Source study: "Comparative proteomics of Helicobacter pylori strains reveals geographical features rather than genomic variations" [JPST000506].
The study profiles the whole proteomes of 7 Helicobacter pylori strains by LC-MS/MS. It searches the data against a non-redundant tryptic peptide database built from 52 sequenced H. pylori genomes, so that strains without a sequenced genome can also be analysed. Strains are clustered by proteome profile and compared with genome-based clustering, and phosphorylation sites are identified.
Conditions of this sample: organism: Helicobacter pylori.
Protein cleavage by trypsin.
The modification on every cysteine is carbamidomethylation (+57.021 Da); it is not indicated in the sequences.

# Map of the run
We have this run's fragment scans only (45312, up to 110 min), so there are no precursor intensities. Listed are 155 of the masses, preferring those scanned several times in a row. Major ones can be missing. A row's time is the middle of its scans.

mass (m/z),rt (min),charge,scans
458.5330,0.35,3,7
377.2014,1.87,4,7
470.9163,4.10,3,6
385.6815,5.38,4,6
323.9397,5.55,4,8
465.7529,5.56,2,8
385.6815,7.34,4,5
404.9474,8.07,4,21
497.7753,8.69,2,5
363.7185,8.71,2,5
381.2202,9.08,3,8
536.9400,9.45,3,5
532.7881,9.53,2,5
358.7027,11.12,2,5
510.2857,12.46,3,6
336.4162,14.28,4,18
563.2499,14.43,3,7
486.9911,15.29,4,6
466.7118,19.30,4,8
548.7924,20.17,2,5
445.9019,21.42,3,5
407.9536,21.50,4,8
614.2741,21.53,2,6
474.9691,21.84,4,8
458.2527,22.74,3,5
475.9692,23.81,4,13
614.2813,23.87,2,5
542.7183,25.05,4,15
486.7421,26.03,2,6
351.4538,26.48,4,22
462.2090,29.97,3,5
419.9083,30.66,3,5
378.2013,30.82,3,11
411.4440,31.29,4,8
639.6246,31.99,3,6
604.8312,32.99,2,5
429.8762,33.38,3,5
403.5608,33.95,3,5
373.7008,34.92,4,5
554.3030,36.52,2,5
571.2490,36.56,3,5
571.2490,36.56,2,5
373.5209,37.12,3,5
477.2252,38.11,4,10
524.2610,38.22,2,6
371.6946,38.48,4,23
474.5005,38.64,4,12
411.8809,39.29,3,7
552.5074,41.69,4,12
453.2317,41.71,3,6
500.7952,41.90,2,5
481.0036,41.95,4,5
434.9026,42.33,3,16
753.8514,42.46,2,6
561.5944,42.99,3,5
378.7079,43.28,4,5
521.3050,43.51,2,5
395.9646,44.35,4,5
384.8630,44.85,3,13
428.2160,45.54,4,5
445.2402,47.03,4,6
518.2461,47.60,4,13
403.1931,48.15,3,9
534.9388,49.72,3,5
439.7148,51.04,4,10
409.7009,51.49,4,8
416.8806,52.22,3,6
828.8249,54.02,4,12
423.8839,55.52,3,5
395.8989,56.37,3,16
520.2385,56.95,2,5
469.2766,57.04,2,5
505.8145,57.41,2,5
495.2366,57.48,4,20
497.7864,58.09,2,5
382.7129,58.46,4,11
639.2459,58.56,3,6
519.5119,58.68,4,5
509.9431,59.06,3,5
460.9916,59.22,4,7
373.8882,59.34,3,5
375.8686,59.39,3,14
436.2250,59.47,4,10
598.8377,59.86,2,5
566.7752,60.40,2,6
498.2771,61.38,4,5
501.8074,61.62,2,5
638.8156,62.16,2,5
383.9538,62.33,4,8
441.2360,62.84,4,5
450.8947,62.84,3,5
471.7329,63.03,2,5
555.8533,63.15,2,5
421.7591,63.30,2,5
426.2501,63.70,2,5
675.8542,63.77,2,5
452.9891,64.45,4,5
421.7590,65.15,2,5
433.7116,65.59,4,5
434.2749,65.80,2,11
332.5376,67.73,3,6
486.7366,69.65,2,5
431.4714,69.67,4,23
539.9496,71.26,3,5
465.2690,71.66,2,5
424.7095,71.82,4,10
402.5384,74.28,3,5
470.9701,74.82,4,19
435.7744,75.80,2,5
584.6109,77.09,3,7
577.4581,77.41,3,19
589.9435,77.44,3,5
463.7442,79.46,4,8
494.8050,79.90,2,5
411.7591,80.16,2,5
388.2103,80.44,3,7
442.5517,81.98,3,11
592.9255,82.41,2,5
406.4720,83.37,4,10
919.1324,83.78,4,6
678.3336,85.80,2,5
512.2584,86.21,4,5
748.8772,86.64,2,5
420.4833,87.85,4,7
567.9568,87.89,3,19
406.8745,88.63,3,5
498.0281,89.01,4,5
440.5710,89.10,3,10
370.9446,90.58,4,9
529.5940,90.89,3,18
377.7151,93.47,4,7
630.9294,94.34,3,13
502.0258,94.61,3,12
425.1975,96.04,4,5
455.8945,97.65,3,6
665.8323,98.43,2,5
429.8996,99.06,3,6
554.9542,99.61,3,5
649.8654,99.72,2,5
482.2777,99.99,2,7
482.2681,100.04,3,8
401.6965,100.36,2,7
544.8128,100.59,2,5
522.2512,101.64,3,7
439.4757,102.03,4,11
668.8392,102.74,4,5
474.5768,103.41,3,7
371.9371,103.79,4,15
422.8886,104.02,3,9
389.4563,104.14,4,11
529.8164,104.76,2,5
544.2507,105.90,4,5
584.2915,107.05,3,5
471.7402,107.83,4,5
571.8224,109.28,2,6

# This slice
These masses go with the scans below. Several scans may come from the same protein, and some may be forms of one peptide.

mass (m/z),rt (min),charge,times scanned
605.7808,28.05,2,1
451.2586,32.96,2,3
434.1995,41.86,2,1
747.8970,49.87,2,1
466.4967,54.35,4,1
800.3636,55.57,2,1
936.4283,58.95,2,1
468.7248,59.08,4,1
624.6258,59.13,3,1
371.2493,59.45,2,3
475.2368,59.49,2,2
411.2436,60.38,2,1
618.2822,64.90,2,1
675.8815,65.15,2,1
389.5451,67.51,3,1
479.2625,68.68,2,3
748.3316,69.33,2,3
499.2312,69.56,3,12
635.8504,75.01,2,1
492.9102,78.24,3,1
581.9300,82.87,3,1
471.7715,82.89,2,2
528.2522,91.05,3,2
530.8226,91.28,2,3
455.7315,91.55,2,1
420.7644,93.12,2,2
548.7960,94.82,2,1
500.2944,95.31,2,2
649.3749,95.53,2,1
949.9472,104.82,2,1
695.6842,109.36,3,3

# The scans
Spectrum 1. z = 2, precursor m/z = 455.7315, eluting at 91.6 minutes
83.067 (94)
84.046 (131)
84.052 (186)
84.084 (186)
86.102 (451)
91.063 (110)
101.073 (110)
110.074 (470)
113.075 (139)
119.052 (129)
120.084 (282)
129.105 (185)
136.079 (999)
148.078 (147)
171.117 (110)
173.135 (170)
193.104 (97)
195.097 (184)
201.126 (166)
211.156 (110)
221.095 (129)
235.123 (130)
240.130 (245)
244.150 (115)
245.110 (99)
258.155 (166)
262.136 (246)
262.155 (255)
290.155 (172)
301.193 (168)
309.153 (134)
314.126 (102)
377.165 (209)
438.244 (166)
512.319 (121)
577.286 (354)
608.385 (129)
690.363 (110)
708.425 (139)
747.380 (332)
What each peak is: 577.286 = y5 | 747.380 = y7 | 262.136 = y2 | 377.165 = y3 | 221.095 = b2 | 690.363 = y6 | 245.110 = y2-NH3
Call: YGLSLDDK, near certain, 99%
Protein: Flagellar hook-associated protein 2 (fliD, P96786)

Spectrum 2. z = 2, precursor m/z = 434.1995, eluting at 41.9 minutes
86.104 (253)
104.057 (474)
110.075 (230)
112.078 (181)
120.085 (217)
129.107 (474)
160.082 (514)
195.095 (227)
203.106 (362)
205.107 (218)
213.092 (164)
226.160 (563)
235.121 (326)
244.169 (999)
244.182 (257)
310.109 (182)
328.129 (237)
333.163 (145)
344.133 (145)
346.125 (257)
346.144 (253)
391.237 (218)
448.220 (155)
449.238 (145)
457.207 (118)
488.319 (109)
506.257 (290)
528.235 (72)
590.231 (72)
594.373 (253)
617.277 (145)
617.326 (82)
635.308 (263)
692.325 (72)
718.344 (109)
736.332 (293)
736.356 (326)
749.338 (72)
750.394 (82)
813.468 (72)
What each peak is: 244.169 = y2 | 736.356 = y6 | 635.308 = y5 | 346.125 = internal TED | 391.237 = y3 | 344.133 = b3-H2O | 718.344 = y6-H2O
Call: MTEDFPK, near certain, 99%
Protein: Lon protease (lon, P55995)

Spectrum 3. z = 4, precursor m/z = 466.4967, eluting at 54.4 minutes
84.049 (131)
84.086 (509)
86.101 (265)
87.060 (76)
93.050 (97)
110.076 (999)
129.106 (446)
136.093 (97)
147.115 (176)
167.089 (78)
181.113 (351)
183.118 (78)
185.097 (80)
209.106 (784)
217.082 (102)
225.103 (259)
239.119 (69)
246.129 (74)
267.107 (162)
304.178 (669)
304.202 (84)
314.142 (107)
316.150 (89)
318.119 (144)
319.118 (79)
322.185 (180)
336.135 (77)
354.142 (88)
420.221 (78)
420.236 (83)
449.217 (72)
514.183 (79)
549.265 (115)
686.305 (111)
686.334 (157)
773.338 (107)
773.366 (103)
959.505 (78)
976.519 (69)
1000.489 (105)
What each peak is: 209.106 = b2 | 304.178 = b3-H2O | 322.185 = b3 | 147.115 = y1 | 686.334 = y5 | 549.265 = y4 | 1000.489 = y8 | 773.366 = y6 | 316.150 = internal SEV | 354.142 = internal SHE | 183.118 = b5+++ | 420.221 = y3 | 959.505 = b9-NH3 | 976.519 = b9
Call: HALKPSEVNISHECLK via the M+1 peak, toss-up, 55%; or HALKPSEVDISHECLK, long shot, 30%
Another sequence also explains some of the peaks.
Protein: a variant or close relative of Lon protease (lon, P55995), if the peptide is right

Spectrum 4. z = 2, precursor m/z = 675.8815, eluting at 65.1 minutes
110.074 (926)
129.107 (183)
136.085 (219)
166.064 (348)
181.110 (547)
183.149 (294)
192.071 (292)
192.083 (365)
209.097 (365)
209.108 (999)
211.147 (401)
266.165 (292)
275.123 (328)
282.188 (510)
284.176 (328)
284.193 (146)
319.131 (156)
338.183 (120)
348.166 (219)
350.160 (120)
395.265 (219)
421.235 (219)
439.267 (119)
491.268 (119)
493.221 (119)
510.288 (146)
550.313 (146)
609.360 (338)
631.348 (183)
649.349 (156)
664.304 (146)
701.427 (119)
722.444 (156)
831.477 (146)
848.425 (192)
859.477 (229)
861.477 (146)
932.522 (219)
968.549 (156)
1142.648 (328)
What each peak is: 209.108 = b2 | 110.074 = imm H | 181.110 = a2 | 284.176 = y2 | 1142.648 = y10 | 266.165 = y2-H2O | 421.235 = y3 | 932.522 = y8 | 631.348 = y5-H2O | 649.349 = y5
Call: AHPLALVDLHHK, very likely, 90%
Protein: Phosphoenolpyruvate synthase (ppsA, Q9ZMV4)

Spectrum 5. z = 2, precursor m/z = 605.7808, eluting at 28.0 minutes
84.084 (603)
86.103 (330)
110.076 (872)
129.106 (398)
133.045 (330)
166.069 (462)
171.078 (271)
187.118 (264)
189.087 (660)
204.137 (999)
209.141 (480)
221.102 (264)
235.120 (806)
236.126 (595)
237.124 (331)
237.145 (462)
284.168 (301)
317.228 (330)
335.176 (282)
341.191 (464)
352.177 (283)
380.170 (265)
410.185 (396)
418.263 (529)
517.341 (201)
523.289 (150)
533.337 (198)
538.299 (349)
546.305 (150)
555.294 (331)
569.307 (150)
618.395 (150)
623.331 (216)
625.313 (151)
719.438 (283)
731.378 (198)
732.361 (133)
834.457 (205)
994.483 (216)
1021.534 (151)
What each peak is: 204.137 = y2 | 189.087 = a2 | 418.263 = y4 | 133.045 = imm C(cam) | 719.438 = y7 | 994.483 = y9 | 834.457 = y8 | 517.341 = y5 | 618.395 = y6
Call: SECDTTVTLGK, near certain, 99%
Protein: GMP reductase (guaC, A0A7K1P278)

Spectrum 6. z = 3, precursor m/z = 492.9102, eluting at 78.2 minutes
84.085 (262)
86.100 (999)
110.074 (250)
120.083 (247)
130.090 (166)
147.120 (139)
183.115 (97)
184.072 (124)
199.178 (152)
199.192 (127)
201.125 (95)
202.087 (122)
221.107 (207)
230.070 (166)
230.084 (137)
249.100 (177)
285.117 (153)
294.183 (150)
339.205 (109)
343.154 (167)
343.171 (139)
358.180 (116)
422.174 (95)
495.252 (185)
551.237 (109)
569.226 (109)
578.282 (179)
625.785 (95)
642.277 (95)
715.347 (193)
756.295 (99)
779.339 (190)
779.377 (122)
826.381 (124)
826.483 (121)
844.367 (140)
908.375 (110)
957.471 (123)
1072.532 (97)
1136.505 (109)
What each peak is: 110.074 = imm H | 120.083 = imm F | 715.347 = y6-CH4SO | 779.339 = y6 | 495.252 = y4 | 199.178 = a2 | 294.183 = y2 | 957.471 = y8-CH4SO | 908.375 = y7 | 1136.505 = y9 | 625.785 = y10++
Call: IINDLEHM[+15.9949]NSFK, near certain, 99%
Protein: Phosphoenolpyruvate synthase (ppsA, Q9ZMV4)

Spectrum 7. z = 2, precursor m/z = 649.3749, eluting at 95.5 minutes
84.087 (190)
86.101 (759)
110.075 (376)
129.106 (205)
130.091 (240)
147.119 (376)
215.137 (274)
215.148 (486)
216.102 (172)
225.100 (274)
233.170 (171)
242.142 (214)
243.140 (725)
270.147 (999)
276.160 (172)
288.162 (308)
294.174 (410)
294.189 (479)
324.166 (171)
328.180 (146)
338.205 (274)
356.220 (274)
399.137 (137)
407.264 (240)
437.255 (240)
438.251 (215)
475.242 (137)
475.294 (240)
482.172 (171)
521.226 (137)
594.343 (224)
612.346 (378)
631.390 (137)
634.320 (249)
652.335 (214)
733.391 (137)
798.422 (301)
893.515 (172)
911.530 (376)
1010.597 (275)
What each peak is: 270.147 = b3-H2O | 612.346 = y5 | 911.530 = y8 | 1010.597 = y9 | 475.294 = y4 | 594.343 = y5-H2O | 893.515 = y8-H2O | 324.166 = internal SVH
Call: SSLVLSVHSQIK, very likely, 90%
Protein: Uncharacterized protein (F7218_07385, A0A7K1P208)

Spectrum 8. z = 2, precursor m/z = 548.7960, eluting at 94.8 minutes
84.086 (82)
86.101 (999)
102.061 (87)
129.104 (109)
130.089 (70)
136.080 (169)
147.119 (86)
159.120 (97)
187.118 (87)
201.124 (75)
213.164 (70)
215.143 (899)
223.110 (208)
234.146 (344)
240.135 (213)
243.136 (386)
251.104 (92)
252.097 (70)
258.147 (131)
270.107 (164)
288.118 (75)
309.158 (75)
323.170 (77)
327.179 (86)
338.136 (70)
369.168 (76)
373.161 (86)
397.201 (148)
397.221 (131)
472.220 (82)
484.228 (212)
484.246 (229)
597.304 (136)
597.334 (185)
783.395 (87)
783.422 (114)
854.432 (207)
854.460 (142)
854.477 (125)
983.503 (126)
What each peak is: 215.143 = a2 | 243.136 = b2 | 484.246 = y4 | 597.334 = y5 | 983.503 = y8 | 854.477 = y7
Call: LEKELKEHA, very likely, 95%
Protein: a variant or close relative of Phosphoenolpyruvate synthase (ppsA, Q9ZMV4)

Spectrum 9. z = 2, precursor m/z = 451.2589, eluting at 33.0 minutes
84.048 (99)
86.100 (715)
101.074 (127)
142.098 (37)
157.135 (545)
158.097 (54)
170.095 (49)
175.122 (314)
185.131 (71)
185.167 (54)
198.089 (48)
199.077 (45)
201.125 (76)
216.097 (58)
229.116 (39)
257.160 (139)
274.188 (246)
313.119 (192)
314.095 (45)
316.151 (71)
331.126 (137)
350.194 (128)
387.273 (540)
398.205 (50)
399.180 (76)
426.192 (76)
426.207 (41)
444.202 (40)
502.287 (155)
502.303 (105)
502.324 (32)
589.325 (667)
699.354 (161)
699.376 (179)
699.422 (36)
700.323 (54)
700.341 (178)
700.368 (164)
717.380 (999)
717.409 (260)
What each peak is: 717.380 = y6 | 589.325 = y5 | 157.135 = a2 | 387.273 = y3 | 175.122 = y1 | 274.188 = y2 | 699.376 = y6-H2O | 700.368 = y6-NH3 | 257.160 = y2-NH3 | 331.126 = internal QSD | 350.194 = y6-H2O++ | 502.303 = y4 | 185.131 = b2 | 316.151 = internal SDI | 216.097 = internal QS | 198.089 = internal QS-H2O
Call: AIQSDIVR, near certain, 99%
Protein: Flagellin A (flaA, P0A0S1)

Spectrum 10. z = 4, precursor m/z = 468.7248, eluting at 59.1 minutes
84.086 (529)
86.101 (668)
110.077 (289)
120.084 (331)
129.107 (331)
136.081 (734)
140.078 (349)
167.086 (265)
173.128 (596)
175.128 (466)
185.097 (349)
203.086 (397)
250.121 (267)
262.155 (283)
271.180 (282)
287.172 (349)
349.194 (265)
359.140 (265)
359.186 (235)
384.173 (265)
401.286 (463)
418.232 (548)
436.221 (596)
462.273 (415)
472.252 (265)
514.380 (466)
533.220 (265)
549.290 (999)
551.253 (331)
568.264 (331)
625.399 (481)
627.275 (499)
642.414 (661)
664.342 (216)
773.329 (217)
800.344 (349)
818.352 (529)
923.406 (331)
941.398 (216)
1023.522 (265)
What each peak is: 549.290 = y5 | 818.352 = b8 | 627.275 = b6-NH3 | 462.273 = y4 | 287.172 = b3 | 800.344 = b8-H2O | 923.406 = y8-H2O | 271.180 = y2-NH3
Call: KGTNQDSSINYDSSSRL, very likely, 90%
Protein: CopG family transcriptional regulator (AA973_03775, A0A0B2EU71)

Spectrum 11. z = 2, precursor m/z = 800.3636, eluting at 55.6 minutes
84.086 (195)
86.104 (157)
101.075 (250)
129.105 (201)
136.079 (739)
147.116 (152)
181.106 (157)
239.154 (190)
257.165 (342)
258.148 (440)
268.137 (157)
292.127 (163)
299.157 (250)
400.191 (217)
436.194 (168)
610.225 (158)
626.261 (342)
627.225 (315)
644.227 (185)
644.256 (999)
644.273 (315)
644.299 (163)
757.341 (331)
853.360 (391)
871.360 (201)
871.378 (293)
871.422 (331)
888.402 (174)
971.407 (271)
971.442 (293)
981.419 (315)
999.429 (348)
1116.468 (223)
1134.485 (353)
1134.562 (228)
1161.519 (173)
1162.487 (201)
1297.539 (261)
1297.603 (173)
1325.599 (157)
What each peak is: 644.256 = b5 | 999.429 = b8 | 757.341 = b6 | 627.225 = b5-NH3 | 981.419 = b8-H2O | 871.378 = b7 | 971.442 = a8 | 400.191 = b3 | 1162.487 = b9 | 436.194 = b7++ | 268.137 = b2-NH3
Call: QRDEDLNQYYQK, very likely, 90%
Protein: Lon protease (lon, P55995)

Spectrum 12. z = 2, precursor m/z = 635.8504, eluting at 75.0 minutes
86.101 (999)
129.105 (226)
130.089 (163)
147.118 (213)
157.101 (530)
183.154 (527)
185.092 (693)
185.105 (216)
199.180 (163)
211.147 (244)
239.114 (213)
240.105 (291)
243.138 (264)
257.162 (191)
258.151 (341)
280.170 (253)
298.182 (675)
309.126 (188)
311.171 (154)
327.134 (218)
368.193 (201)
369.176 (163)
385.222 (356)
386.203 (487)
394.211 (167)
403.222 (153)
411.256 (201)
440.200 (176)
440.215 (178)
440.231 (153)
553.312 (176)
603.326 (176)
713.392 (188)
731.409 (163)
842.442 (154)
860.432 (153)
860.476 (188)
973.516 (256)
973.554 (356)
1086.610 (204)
What each peak is: 185.092 = b2 | 386.203 = y3-NH3 | 973.516 = y8 | 280.170 = b3-H2O | 1086.610 = y9 | 411.256 = b4 | 713.392 = y6-H2O | 731.409 = y6 | 842.442 = y7-H2O | 403.222 = y3 | 860.432 = y7
Call: SPILEQSIQQK, very likely, 90%
Protein: Uncharacterized protein (F7218_07385, A0A7K1P208)

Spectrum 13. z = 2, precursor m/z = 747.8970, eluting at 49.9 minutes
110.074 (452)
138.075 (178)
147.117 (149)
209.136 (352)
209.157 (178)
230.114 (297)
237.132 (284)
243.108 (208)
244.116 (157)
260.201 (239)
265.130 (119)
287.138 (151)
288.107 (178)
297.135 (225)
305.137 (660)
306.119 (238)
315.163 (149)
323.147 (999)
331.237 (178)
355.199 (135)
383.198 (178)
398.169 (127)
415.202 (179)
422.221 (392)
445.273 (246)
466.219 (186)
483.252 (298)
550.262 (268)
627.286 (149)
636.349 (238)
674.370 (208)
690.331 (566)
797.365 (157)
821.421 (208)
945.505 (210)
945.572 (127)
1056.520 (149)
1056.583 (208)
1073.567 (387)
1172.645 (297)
What each peak is: 323.147 = b3 | 305.137 = b3-H2O | 690.331 = b7-H2O | 422.221 = b4 | 230.114 = internal TQ | 1172.645 = y11 | 237.132 = internal HV | 445.273 = y4 | 260.201 = y2 | 306.119 = b3-NH3 | 243.108 = internal QN | 674.370 = y6 | 821.421 = b8 | 1056.583 = y10-NH3 | 331.237 = y3
Call: NAHVQSALTQNALK, very likely, 85%
Protein: Flagellin A (flaA, P0A0S1)

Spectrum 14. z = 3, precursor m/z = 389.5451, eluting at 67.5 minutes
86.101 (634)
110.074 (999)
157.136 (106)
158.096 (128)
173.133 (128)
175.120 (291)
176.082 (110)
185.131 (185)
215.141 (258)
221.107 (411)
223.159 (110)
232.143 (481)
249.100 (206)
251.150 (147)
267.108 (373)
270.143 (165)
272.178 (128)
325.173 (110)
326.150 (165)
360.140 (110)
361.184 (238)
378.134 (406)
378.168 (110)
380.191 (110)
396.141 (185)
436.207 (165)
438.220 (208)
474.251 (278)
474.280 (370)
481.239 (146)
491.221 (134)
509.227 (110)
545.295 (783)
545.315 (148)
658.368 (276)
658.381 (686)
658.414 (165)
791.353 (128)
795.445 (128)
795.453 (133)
What each peak is: 545.295 = y5 | 658.381 = y6 | 232.143 = y2 | 175.120 = y1 | 215.141 = a2 | 361.184 = y3 | 481.239 = a4 | 491.221 = b4-H2O | 795.445 = y7 | 380.191 = internal EHL | 509.227 = b4
Call: LEEHLALEGR, near certain, 99%
Protein: NAD kinase (ppnK, A0A238GWK8)

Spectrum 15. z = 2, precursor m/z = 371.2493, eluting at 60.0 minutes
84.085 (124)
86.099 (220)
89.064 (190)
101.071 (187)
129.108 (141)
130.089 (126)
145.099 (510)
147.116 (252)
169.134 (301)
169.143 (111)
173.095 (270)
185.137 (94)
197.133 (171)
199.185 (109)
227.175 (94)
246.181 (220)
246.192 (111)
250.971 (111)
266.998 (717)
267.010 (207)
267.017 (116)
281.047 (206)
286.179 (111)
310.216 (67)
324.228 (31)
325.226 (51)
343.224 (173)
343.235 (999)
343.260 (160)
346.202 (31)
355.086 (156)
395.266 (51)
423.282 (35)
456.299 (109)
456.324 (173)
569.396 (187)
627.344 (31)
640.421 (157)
What each peak is: 343.235 = y3 | 145.099 = a2 | 173.095 = b2 | 147.116 = y1 | 86.099 = imm L/I | 246.181 = y2 | 569.396 = y5 | 456.324 = y4 | 130.089 = y1-NH3 | 286.179 = b3 | 310.216 = internal IPV | 395.266 = internal ALIP | 325.226 = y3-H2O | 324.228 = internal LIP
Call: TALIPVK, very likely, 95%
Protein: Lon protease (lon, P55995)

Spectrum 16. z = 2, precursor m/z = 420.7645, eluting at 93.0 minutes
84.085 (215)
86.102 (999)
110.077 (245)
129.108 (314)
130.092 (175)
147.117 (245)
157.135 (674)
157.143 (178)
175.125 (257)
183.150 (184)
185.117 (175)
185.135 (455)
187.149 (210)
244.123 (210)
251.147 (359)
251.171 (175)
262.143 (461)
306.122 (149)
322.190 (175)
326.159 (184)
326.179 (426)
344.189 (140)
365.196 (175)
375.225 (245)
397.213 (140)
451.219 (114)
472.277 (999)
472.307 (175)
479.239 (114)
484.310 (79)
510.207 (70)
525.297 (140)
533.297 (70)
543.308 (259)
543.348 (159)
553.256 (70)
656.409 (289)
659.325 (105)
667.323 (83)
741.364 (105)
What each peak is: 472.277 = y4 | 157.135 = a2 | 262.143 = y2 | 656.409 = y6 | 543.308 = y5 | 375.225 = y3 | 397.213 = internal APLD | 525.297 = y5-H2O
Call: ALIAPLDK, near certain, 99%
Protein: Flagellar hook-associated protein 2 (fliD, P96786)

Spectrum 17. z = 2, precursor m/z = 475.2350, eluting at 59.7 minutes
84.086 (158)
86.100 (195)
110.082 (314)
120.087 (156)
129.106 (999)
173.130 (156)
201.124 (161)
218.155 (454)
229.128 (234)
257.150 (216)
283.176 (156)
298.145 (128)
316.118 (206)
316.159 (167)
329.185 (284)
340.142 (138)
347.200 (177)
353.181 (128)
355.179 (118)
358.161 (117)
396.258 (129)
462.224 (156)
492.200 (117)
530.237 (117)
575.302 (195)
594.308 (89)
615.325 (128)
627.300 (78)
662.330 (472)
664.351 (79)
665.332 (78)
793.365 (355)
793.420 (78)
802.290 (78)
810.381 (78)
What each peak is: 662.330 = y6 | 793.365 = y7 | 329.185 = y3-H2O | 575.302 = y5 | 201.124 = y2-NH3 | 462.224 = y4 | 358.161 = internal LDE
Call: GVMSLDEAK, near certain, 99%
Protein: Flagellar hook-associated protein 2 (fliD, P96786)

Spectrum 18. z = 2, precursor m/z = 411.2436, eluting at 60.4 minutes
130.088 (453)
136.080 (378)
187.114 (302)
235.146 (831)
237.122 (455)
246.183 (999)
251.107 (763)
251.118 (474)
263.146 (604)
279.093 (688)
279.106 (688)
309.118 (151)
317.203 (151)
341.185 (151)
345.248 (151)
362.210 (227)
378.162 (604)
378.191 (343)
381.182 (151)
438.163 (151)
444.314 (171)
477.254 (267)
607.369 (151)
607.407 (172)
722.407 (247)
What each peak is: 246.183 = y2 | 378.162 = b3 | 130.088 = y1-NH3 | 722.407 = y6 | 444.314 = y4 | 345.248 = y3
Call: VDYVVVK, near certain, 98%
Protein: GMP reductase (guaC, A0A7K1P278)

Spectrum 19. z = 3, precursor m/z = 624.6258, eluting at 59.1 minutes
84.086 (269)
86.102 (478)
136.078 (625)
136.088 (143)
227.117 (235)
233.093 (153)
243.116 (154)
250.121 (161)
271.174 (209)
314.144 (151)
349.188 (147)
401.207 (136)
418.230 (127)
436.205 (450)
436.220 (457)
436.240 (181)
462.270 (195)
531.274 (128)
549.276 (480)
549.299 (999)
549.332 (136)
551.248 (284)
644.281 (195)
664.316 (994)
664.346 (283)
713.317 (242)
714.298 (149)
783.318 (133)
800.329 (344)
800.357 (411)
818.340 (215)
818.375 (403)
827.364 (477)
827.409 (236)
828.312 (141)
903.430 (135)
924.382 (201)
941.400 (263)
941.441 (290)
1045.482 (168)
What each peak is: 549.299 = y5 | 664.316 = y6 | 136.078 = imm Y | 800.357 = b8-H2O | 818.375 = b8 | 941.441 = y8 | 713.317 = b7-H2O | 271.174 = y2-NH3 | 462.270 = y4 | 1045.482 = b10 | 314.144 = b6-NH3++ | 714.298 = b7-NH3 | 401.207 = b4
Call: KGTNQDSSINYDSSSRL, very likely, 90%
Protein: CopG family transcriptional regulator (AA973_03775, A0A0B2EU71)

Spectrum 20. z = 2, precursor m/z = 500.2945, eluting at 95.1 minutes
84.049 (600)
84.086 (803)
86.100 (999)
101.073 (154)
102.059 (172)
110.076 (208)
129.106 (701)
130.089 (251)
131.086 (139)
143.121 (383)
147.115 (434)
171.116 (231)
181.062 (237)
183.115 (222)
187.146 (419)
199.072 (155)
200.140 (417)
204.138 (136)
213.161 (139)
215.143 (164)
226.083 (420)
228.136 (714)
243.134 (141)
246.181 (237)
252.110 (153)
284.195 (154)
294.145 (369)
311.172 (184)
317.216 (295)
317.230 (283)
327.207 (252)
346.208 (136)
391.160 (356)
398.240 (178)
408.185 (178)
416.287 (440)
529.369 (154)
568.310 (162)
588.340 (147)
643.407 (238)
What each peak is: 416.287 = y4 | 147.115 = y1 | 226.083 = b2-H2O | 317.216 = y3 | 643.407 = y6 | 246.181 = y2 | 529.369 = y5
Call: ENLNIVAVK, near certain, 99%
Protein: Lon protease (lon, P55995)

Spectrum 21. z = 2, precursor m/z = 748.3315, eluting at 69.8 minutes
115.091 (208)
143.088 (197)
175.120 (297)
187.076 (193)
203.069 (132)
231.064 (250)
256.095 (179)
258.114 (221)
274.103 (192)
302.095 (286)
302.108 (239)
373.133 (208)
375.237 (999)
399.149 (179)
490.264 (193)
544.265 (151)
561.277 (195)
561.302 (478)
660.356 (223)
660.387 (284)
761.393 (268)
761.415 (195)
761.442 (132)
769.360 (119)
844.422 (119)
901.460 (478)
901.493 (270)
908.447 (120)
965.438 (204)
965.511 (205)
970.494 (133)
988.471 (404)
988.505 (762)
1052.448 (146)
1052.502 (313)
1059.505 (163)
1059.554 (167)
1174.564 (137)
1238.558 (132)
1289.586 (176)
What each peak is: 375.237 = y3 | 988.505 = y10-CH4SO | 561.302 = y5 | 1052.502 = y10 | 175.120 = y1 | 660.356 = y6 | 373.133 = b4 | 761.415 = y7 | 490.264 = y4 | 274.103 = internal DAS | 256.095 = internal DAS-H2O | 544.265 = y5-NH3 | 1174.564 = y12-CH4SO | 1238.558 = y12 | 908.447 = y8
Call: AADDASGM[+15.9949]TVADSLR, near certain, 99%
Protein: Flagellin A (flaA, P0A0S1)

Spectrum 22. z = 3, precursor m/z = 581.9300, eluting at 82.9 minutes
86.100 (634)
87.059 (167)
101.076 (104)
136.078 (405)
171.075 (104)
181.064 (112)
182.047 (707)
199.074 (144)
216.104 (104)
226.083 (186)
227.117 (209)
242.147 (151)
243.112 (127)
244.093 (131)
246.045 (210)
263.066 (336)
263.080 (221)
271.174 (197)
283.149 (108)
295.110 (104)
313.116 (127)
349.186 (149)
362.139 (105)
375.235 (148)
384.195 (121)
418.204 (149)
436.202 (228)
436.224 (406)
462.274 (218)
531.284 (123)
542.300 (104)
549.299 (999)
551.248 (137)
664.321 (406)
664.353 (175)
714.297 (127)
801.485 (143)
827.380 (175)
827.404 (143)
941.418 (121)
Compared with scan 19, the neutral mass is about 128.09 Da lighter. Recurring here: scan 19's y4, y5 and y6.
What each peak is: 549.299 = y5 | 664.321 = y6 | 136.078 = imm Y | 462.274 = y4 | 271.174 = y2-NH3 | 827.380 = y7 | 418.204 = internal SSSR | 375.235 = y3 | 531.284 = y5-H2O | 941.418 = y8
Call: GTNQDSSINYDSSSRL, very likely, 90%
Protein: CopG family transcriptional regulator (AA973_03775, A0A0B2EU71)

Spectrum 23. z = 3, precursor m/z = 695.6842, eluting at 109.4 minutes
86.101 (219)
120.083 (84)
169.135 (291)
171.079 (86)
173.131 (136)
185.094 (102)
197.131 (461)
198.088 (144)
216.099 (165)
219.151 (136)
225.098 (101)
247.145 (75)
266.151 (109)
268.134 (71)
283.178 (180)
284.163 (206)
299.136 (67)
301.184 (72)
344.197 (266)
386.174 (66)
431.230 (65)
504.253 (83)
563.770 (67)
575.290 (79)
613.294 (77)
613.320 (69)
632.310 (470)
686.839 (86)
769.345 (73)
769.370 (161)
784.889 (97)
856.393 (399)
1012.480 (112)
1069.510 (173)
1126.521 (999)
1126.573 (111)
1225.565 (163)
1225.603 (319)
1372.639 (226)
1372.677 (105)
What each peak is: 1126.521 = y12 | 632.310 = y6 | 856.393 = y8 | 1225.603 = y13 | 344.197 = internal PVF | 1069.510 = y11 | 216.099 = b3 | 769.370 = y7 | 198.088 = b3-H2O | 1012.480 = y10 | 1372.677 = y14 | 225.098 = internal SH | 784.889 = y16++ | 686.839 = y14++ | 120.083 = imm F | 504.253 = y4 | 575.290 = y5 | 613.294 = y13++ | 247.145 = internal VF | 563.770 = y12++ | 386.174 = y3-NH3 | 431.230 = internal SPVF
Call: AGSITSPVFVGGGVSHGATNNR, near certain, 99%
Protein: a variant or close relative of Large ribosomal subunit protein uL4 (rplD, Q9ZJR5)

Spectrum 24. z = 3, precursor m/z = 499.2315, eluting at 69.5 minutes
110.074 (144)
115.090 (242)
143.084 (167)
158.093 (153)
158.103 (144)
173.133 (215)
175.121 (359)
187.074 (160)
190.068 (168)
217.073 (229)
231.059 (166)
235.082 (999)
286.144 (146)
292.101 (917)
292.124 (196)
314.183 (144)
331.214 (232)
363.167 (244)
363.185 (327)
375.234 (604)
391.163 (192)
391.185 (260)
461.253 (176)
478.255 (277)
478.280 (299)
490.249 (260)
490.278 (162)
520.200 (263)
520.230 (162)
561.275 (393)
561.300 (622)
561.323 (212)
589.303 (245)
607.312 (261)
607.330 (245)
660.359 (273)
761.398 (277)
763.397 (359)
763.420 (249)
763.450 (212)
Same neutral mass as scan 21, at another charge and at about the same time. Shared peaks include that scan's y1, y3, y5 and y6.
What each peak is: 561.300 = y5 | 375.234 = y3 | 175.121 = y1 | 660.359 = y6 | 158.093 = y1-NH3
Call: AADDASGM[+15.9949]TVADSLR, very likely, 85%; or AADDSSGM[+15.9949]AIADSLR, long shot, 5%
Another sequence also explains some of the peaks.
Protein: Flagellin A (flaA, P0A0S1)

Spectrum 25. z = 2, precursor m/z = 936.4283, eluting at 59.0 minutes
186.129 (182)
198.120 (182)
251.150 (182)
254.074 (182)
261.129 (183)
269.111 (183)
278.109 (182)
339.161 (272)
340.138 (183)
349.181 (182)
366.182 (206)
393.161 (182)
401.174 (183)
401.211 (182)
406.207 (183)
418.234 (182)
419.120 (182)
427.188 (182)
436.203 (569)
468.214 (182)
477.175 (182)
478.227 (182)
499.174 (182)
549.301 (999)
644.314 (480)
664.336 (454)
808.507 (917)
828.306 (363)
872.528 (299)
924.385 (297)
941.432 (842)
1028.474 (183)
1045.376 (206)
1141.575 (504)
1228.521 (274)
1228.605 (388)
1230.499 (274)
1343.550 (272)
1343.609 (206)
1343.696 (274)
The same neutral mass as scan 19, at another charge and at about the same time. Shared peaks include that scan's b4, y5 and y8.
What each peak is: 549.301 = y5 | 941.432 = y8 | 664.336 = y6 | 1228.605 = y11 | 1343.609 = y12 | 401.174 = b8-NH3++ | 1028.474 = b10-NH3 | 401.211 = b4 | 478.227 = internal SINY
Call: KGTNQDSSINYDSSSRL, very likely, 90%
Protein: CopG family transcriptional regulator (AA973_03775, A0A0B2EU71)

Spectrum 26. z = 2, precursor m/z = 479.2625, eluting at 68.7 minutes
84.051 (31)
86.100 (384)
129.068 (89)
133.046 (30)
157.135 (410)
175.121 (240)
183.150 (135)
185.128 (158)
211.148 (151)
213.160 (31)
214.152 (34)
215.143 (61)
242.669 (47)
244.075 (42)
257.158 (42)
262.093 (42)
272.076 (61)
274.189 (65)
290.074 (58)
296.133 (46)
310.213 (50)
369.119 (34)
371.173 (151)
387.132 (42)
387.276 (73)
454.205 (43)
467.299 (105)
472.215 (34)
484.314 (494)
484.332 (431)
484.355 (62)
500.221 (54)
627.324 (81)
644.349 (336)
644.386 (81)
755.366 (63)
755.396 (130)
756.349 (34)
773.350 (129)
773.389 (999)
What each peak is: 773.389 = y6 | 484.332 = y4 | 157.135 = a2 | 644.349 = y5 | 175.121 = y1 | 185.128 = b2 | 755.396 = y6-H2O | 467.299 = y4-NH3 | 627.324 = y5-NH3 | 387.276 = y3 | 274.189 = y2 | 500.221 = internal IECP | 310.213 = internal PLV | 242.669 = y4++ | 257.158 = y2-NH3 | 213.160 = internal LV | 133.046 = imm C(cam)
Call: AIECPLVR, near certain, 99%
Protein: a variant or close relative of Lon protease (lon, P55995)

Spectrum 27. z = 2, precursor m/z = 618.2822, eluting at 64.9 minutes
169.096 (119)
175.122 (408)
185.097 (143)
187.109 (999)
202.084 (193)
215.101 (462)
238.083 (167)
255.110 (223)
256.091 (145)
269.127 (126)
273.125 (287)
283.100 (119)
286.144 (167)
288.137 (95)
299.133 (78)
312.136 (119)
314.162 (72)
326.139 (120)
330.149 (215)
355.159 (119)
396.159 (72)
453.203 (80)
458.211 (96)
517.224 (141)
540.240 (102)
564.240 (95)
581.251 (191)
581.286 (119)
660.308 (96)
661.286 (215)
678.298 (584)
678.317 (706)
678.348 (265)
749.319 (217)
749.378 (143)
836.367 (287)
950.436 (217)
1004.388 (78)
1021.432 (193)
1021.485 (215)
What each peak is: 187.109 = a2 | 678.317 = y6 | 215.101 = b2 | 175.122 = y1 | 273.125 = y2-NH3 | 950.436 = y9 | 330.149 = y3-NH3 | 661.286 = y6-NH3 | 1021.485 = y10 | 202.084 = internal NS | 286.144 = b3 | 749.378 = y7 | 540.240 = b6-H2O | 660.308 = y6-H2O | 564.240 = y5-NH3
Call: DVANSAPSFGDR, very likely, 90%
Protein: a variant or close relative of Delta-aminolevulinic acid dehydratase (hemB, Q9ZMR8)

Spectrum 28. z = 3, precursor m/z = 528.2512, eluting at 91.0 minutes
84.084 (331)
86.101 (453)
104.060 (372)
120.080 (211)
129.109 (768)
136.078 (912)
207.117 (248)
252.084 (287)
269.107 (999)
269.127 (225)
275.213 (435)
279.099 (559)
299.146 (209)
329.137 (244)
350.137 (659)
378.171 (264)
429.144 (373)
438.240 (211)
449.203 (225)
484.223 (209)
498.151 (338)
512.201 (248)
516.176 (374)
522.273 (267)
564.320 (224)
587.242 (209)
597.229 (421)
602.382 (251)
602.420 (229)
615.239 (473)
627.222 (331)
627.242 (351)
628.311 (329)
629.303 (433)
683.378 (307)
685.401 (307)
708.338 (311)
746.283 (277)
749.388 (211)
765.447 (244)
What each peak is: 136.078 = imm Y | 627.242 = b5 | 512.201 = b4 | 438.240 = y3
Call: [-17.0265]-QRDEDLNQYYQK, likely, 80%
Protein: Lon protease (lon, P55995), if the peptide is right

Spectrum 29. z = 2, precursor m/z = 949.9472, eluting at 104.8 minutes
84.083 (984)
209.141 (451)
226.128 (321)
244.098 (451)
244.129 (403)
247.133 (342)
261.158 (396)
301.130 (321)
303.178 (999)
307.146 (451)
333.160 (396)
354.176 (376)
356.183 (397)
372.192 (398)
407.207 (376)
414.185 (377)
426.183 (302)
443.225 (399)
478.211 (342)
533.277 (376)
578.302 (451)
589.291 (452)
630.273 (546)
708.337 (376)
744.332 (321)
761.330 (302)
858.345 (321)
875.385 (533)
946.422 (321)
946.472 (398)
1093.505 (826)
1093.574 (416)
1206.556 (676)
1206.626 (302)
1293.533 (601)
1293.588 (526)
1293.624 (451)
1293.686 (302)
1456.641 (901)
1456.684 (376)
What each peak is: 303.178 = y2 | 1093.505 = y9 | 630.273 = y5-NH3 | 875.385 = y7 | 1293.624 = y11 | 244.129 = b2 | 443.225 = b4 | 372.192 = b3 | 354.176 = b3-H2O | 533.277 = y4 | 1456.684 = y12 | 744.332 = y6-NH3 | 946.422 = y8
Call: KDQAYSLFANNNTEQR, near certain, 99%
Protein: Lon protease (lon, P55995)

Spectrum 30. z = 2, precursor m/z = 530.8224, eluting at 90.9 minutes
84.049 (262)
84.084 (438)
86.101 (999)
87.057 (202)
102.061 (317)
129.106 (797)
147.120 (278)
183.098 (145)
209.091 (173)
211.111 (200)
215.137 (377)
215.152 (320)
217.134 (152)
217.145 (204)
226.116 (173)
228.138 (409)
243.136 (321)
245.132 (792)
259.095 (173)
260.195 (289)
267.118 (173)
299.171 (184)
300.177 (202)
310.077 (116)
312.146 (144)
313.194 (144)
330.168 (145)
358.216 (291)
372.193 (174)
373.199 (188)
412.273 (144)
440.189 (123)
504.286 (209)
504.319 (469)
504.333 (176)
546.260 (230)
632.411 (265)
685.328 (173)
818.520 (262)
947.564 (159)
What each peak is: 504.319 = y4 | 243.136 = b2 | 358.216 = internal PFL | 260.195 = y2 | 632.411 = y5 | 818.520 = y7 | 947.564 = y8 | 330.168 = b3
Call: LESVKPFLK, near certain, 99%
Protein: a variant or close relative of Lon protease (lon, P55995)

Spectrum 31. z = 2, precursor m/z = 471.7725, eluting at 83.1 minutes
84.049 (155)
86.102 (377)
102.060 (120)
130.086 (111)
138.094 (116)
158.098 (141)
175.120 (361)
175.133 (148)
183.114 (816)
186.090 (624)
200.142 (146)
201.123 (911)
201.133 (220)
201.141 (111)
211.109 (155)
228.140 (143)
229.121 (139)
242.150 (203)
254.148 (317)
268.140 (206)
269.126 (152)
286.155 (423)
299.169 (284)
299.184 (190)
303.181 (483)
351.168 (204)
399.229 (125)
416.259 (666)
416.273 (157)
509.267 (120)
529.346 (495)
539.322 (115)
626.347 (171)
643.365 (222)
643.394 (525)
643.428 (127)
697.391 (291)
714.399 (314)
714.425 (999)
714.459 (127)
What each peak is: 714.425 = y6 | 201.123 = a2 | 416.259 = y3 | 186.090 = internal AN | 643.394 = y5 | 529.346 = y4 | 303.181 = y2 | 286.155 = y2-NH3 | 175.120 = y1 | 697.391 = y6-NH3 | 242.150 = internal LQ | 211.109 = b2-H2O | 229.121 = b2 | 399.229 = y3-NH3 | 509.267 = b5-H2O
Call: EVANLLQR, near certain, 99%
Protein: Delta-aminolevulinic acid dehydratase (hemB, Q9ZMR8)

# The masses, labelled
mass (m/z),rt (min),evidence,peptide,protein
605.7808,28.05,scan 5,SECDTTVTLGK,guaC
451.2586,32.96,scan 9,AIQSDIVR,flaA
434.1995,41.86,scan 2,MTEDFPK,lon
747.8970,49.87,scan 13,NAHVQSALTQNALK,flaA
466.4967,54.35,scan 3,HALKPSEVNISHECLK via the M+1 peak (uncertain),"a variant or close relative of lon, if the peptide is right"
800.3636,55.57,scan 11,QRDEDLNQYYQK,lon
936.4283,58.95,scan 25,KGTNQDSSINYDSSSRL,CopG family transcriptional regulator (A0A0B2EU71)
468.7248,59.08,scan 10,KGTNQDSSINYDSSSRL,CopG family transcriptional regulator (A0A0B2EU71)
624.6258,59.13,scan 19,KGTNQDSSINYDSSSRL,CopG family transcriptional regulator (A0A0B2EU71)
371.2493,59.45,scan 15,TALIPVK,lon
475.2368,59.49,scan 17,GVMSLDEAK,fliD
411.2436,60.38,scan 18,VDYVVVK,guaC
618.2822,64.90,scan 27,DVANSAPSFGDR,a variant or close relative of hemB
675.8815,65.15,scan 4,AHPLALVDLHHK,ppsA
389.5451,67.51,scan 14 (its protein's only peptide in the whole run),LEEHLALEGR,ppnK (rests on one peptide)
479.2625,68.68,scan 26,AIECPLVR,a variant or close relative of lon
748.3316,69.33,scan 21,AADDASGM[+15.9949]TVADSLR,flaA
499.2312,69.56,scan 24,AADDASGM[+15.9949]TVADSLR,flaA
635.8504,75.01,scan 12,SPILEQSIQQK,Uncharacterized protein (A0A7K1P208)
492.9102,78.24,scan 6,IINDLEHM[+15.9949]NSFK,ppsA
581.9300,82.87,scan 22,GTNQDSSINYDSSSRL,CopG family transcriptional regulator (A0A0B2EU71)
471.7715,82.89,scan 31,EVANLLQR,hemB
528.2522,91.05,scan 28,[-17.0265]-QRDEDLNQYYQK (uncertain),"lon, if the peptide is right"
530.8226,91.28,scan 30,LESVKPFLK,a variant or close relative of lon
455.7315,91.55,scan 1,YGLSLDDK,fliD
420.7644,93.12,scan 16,ALIAPLDK,fliD
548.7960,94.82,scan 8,LEKELKEHA,a variant or close relative of ppsA
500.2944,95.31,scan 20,ENLNIVAVK,lon
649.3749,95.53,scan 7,SSLVLSVHSQIK,Uncharacterized protein (A0A7K1P208)
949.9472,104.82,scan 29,KDQAYSLFANNNTEQR,lon
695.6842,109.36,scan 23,AGSITSPVFVGGGVSHGATNNR,a variant or close relative of rplD

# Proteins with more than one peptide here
- Scans 1, 16 and 17: 3 peptides of Flagellar hook-associated protein 2 (fliD, P96786). These scans cover residues 31-38 and 551-567 of its 685 residues.
- Scans 2, 11, 15, 20, 26, 29 and 30: 7 peptides of Lon protease (lon, P55995) or of its close relatives. Scans 3 and 28 may belong here too.
- Scans 4, 6 and 8: 3 peptides of Phosphoenolpyruvate synthase (ppsA, Q9ZMV4) or of its close relatives.
- Scans 5 and 18: 2 peptides of GMP reductase (guaC, A0A7K1P278). These scans cover residues 24-34 and 312-318 of its 327 residues.
- Scans 7 and 12: 2 peptides of Uncharacterized protein (F7218_07385, A0A7K1P208). These scans cover residues 100-122 of its 342 residues.
- Scans 9, 13, 21 and 24: 3 peptides of Flagellin A (flaA, P0A0S1). These scans cover residues 13-26, 41-55 and 111-118 of its 510 residues.
- Scans 10, 19, 22 and 25: 2 peptides of CopG family transcriptional regulator (AA973_03775, A0A0B2EU71). These scans cover residues 65-81 of its 81 residues.
- Scans 27 and 31: 2 peptides of Delta-aminolevulinic acid dehydratase (hemB, Q9ZMR8) or of its close relatives.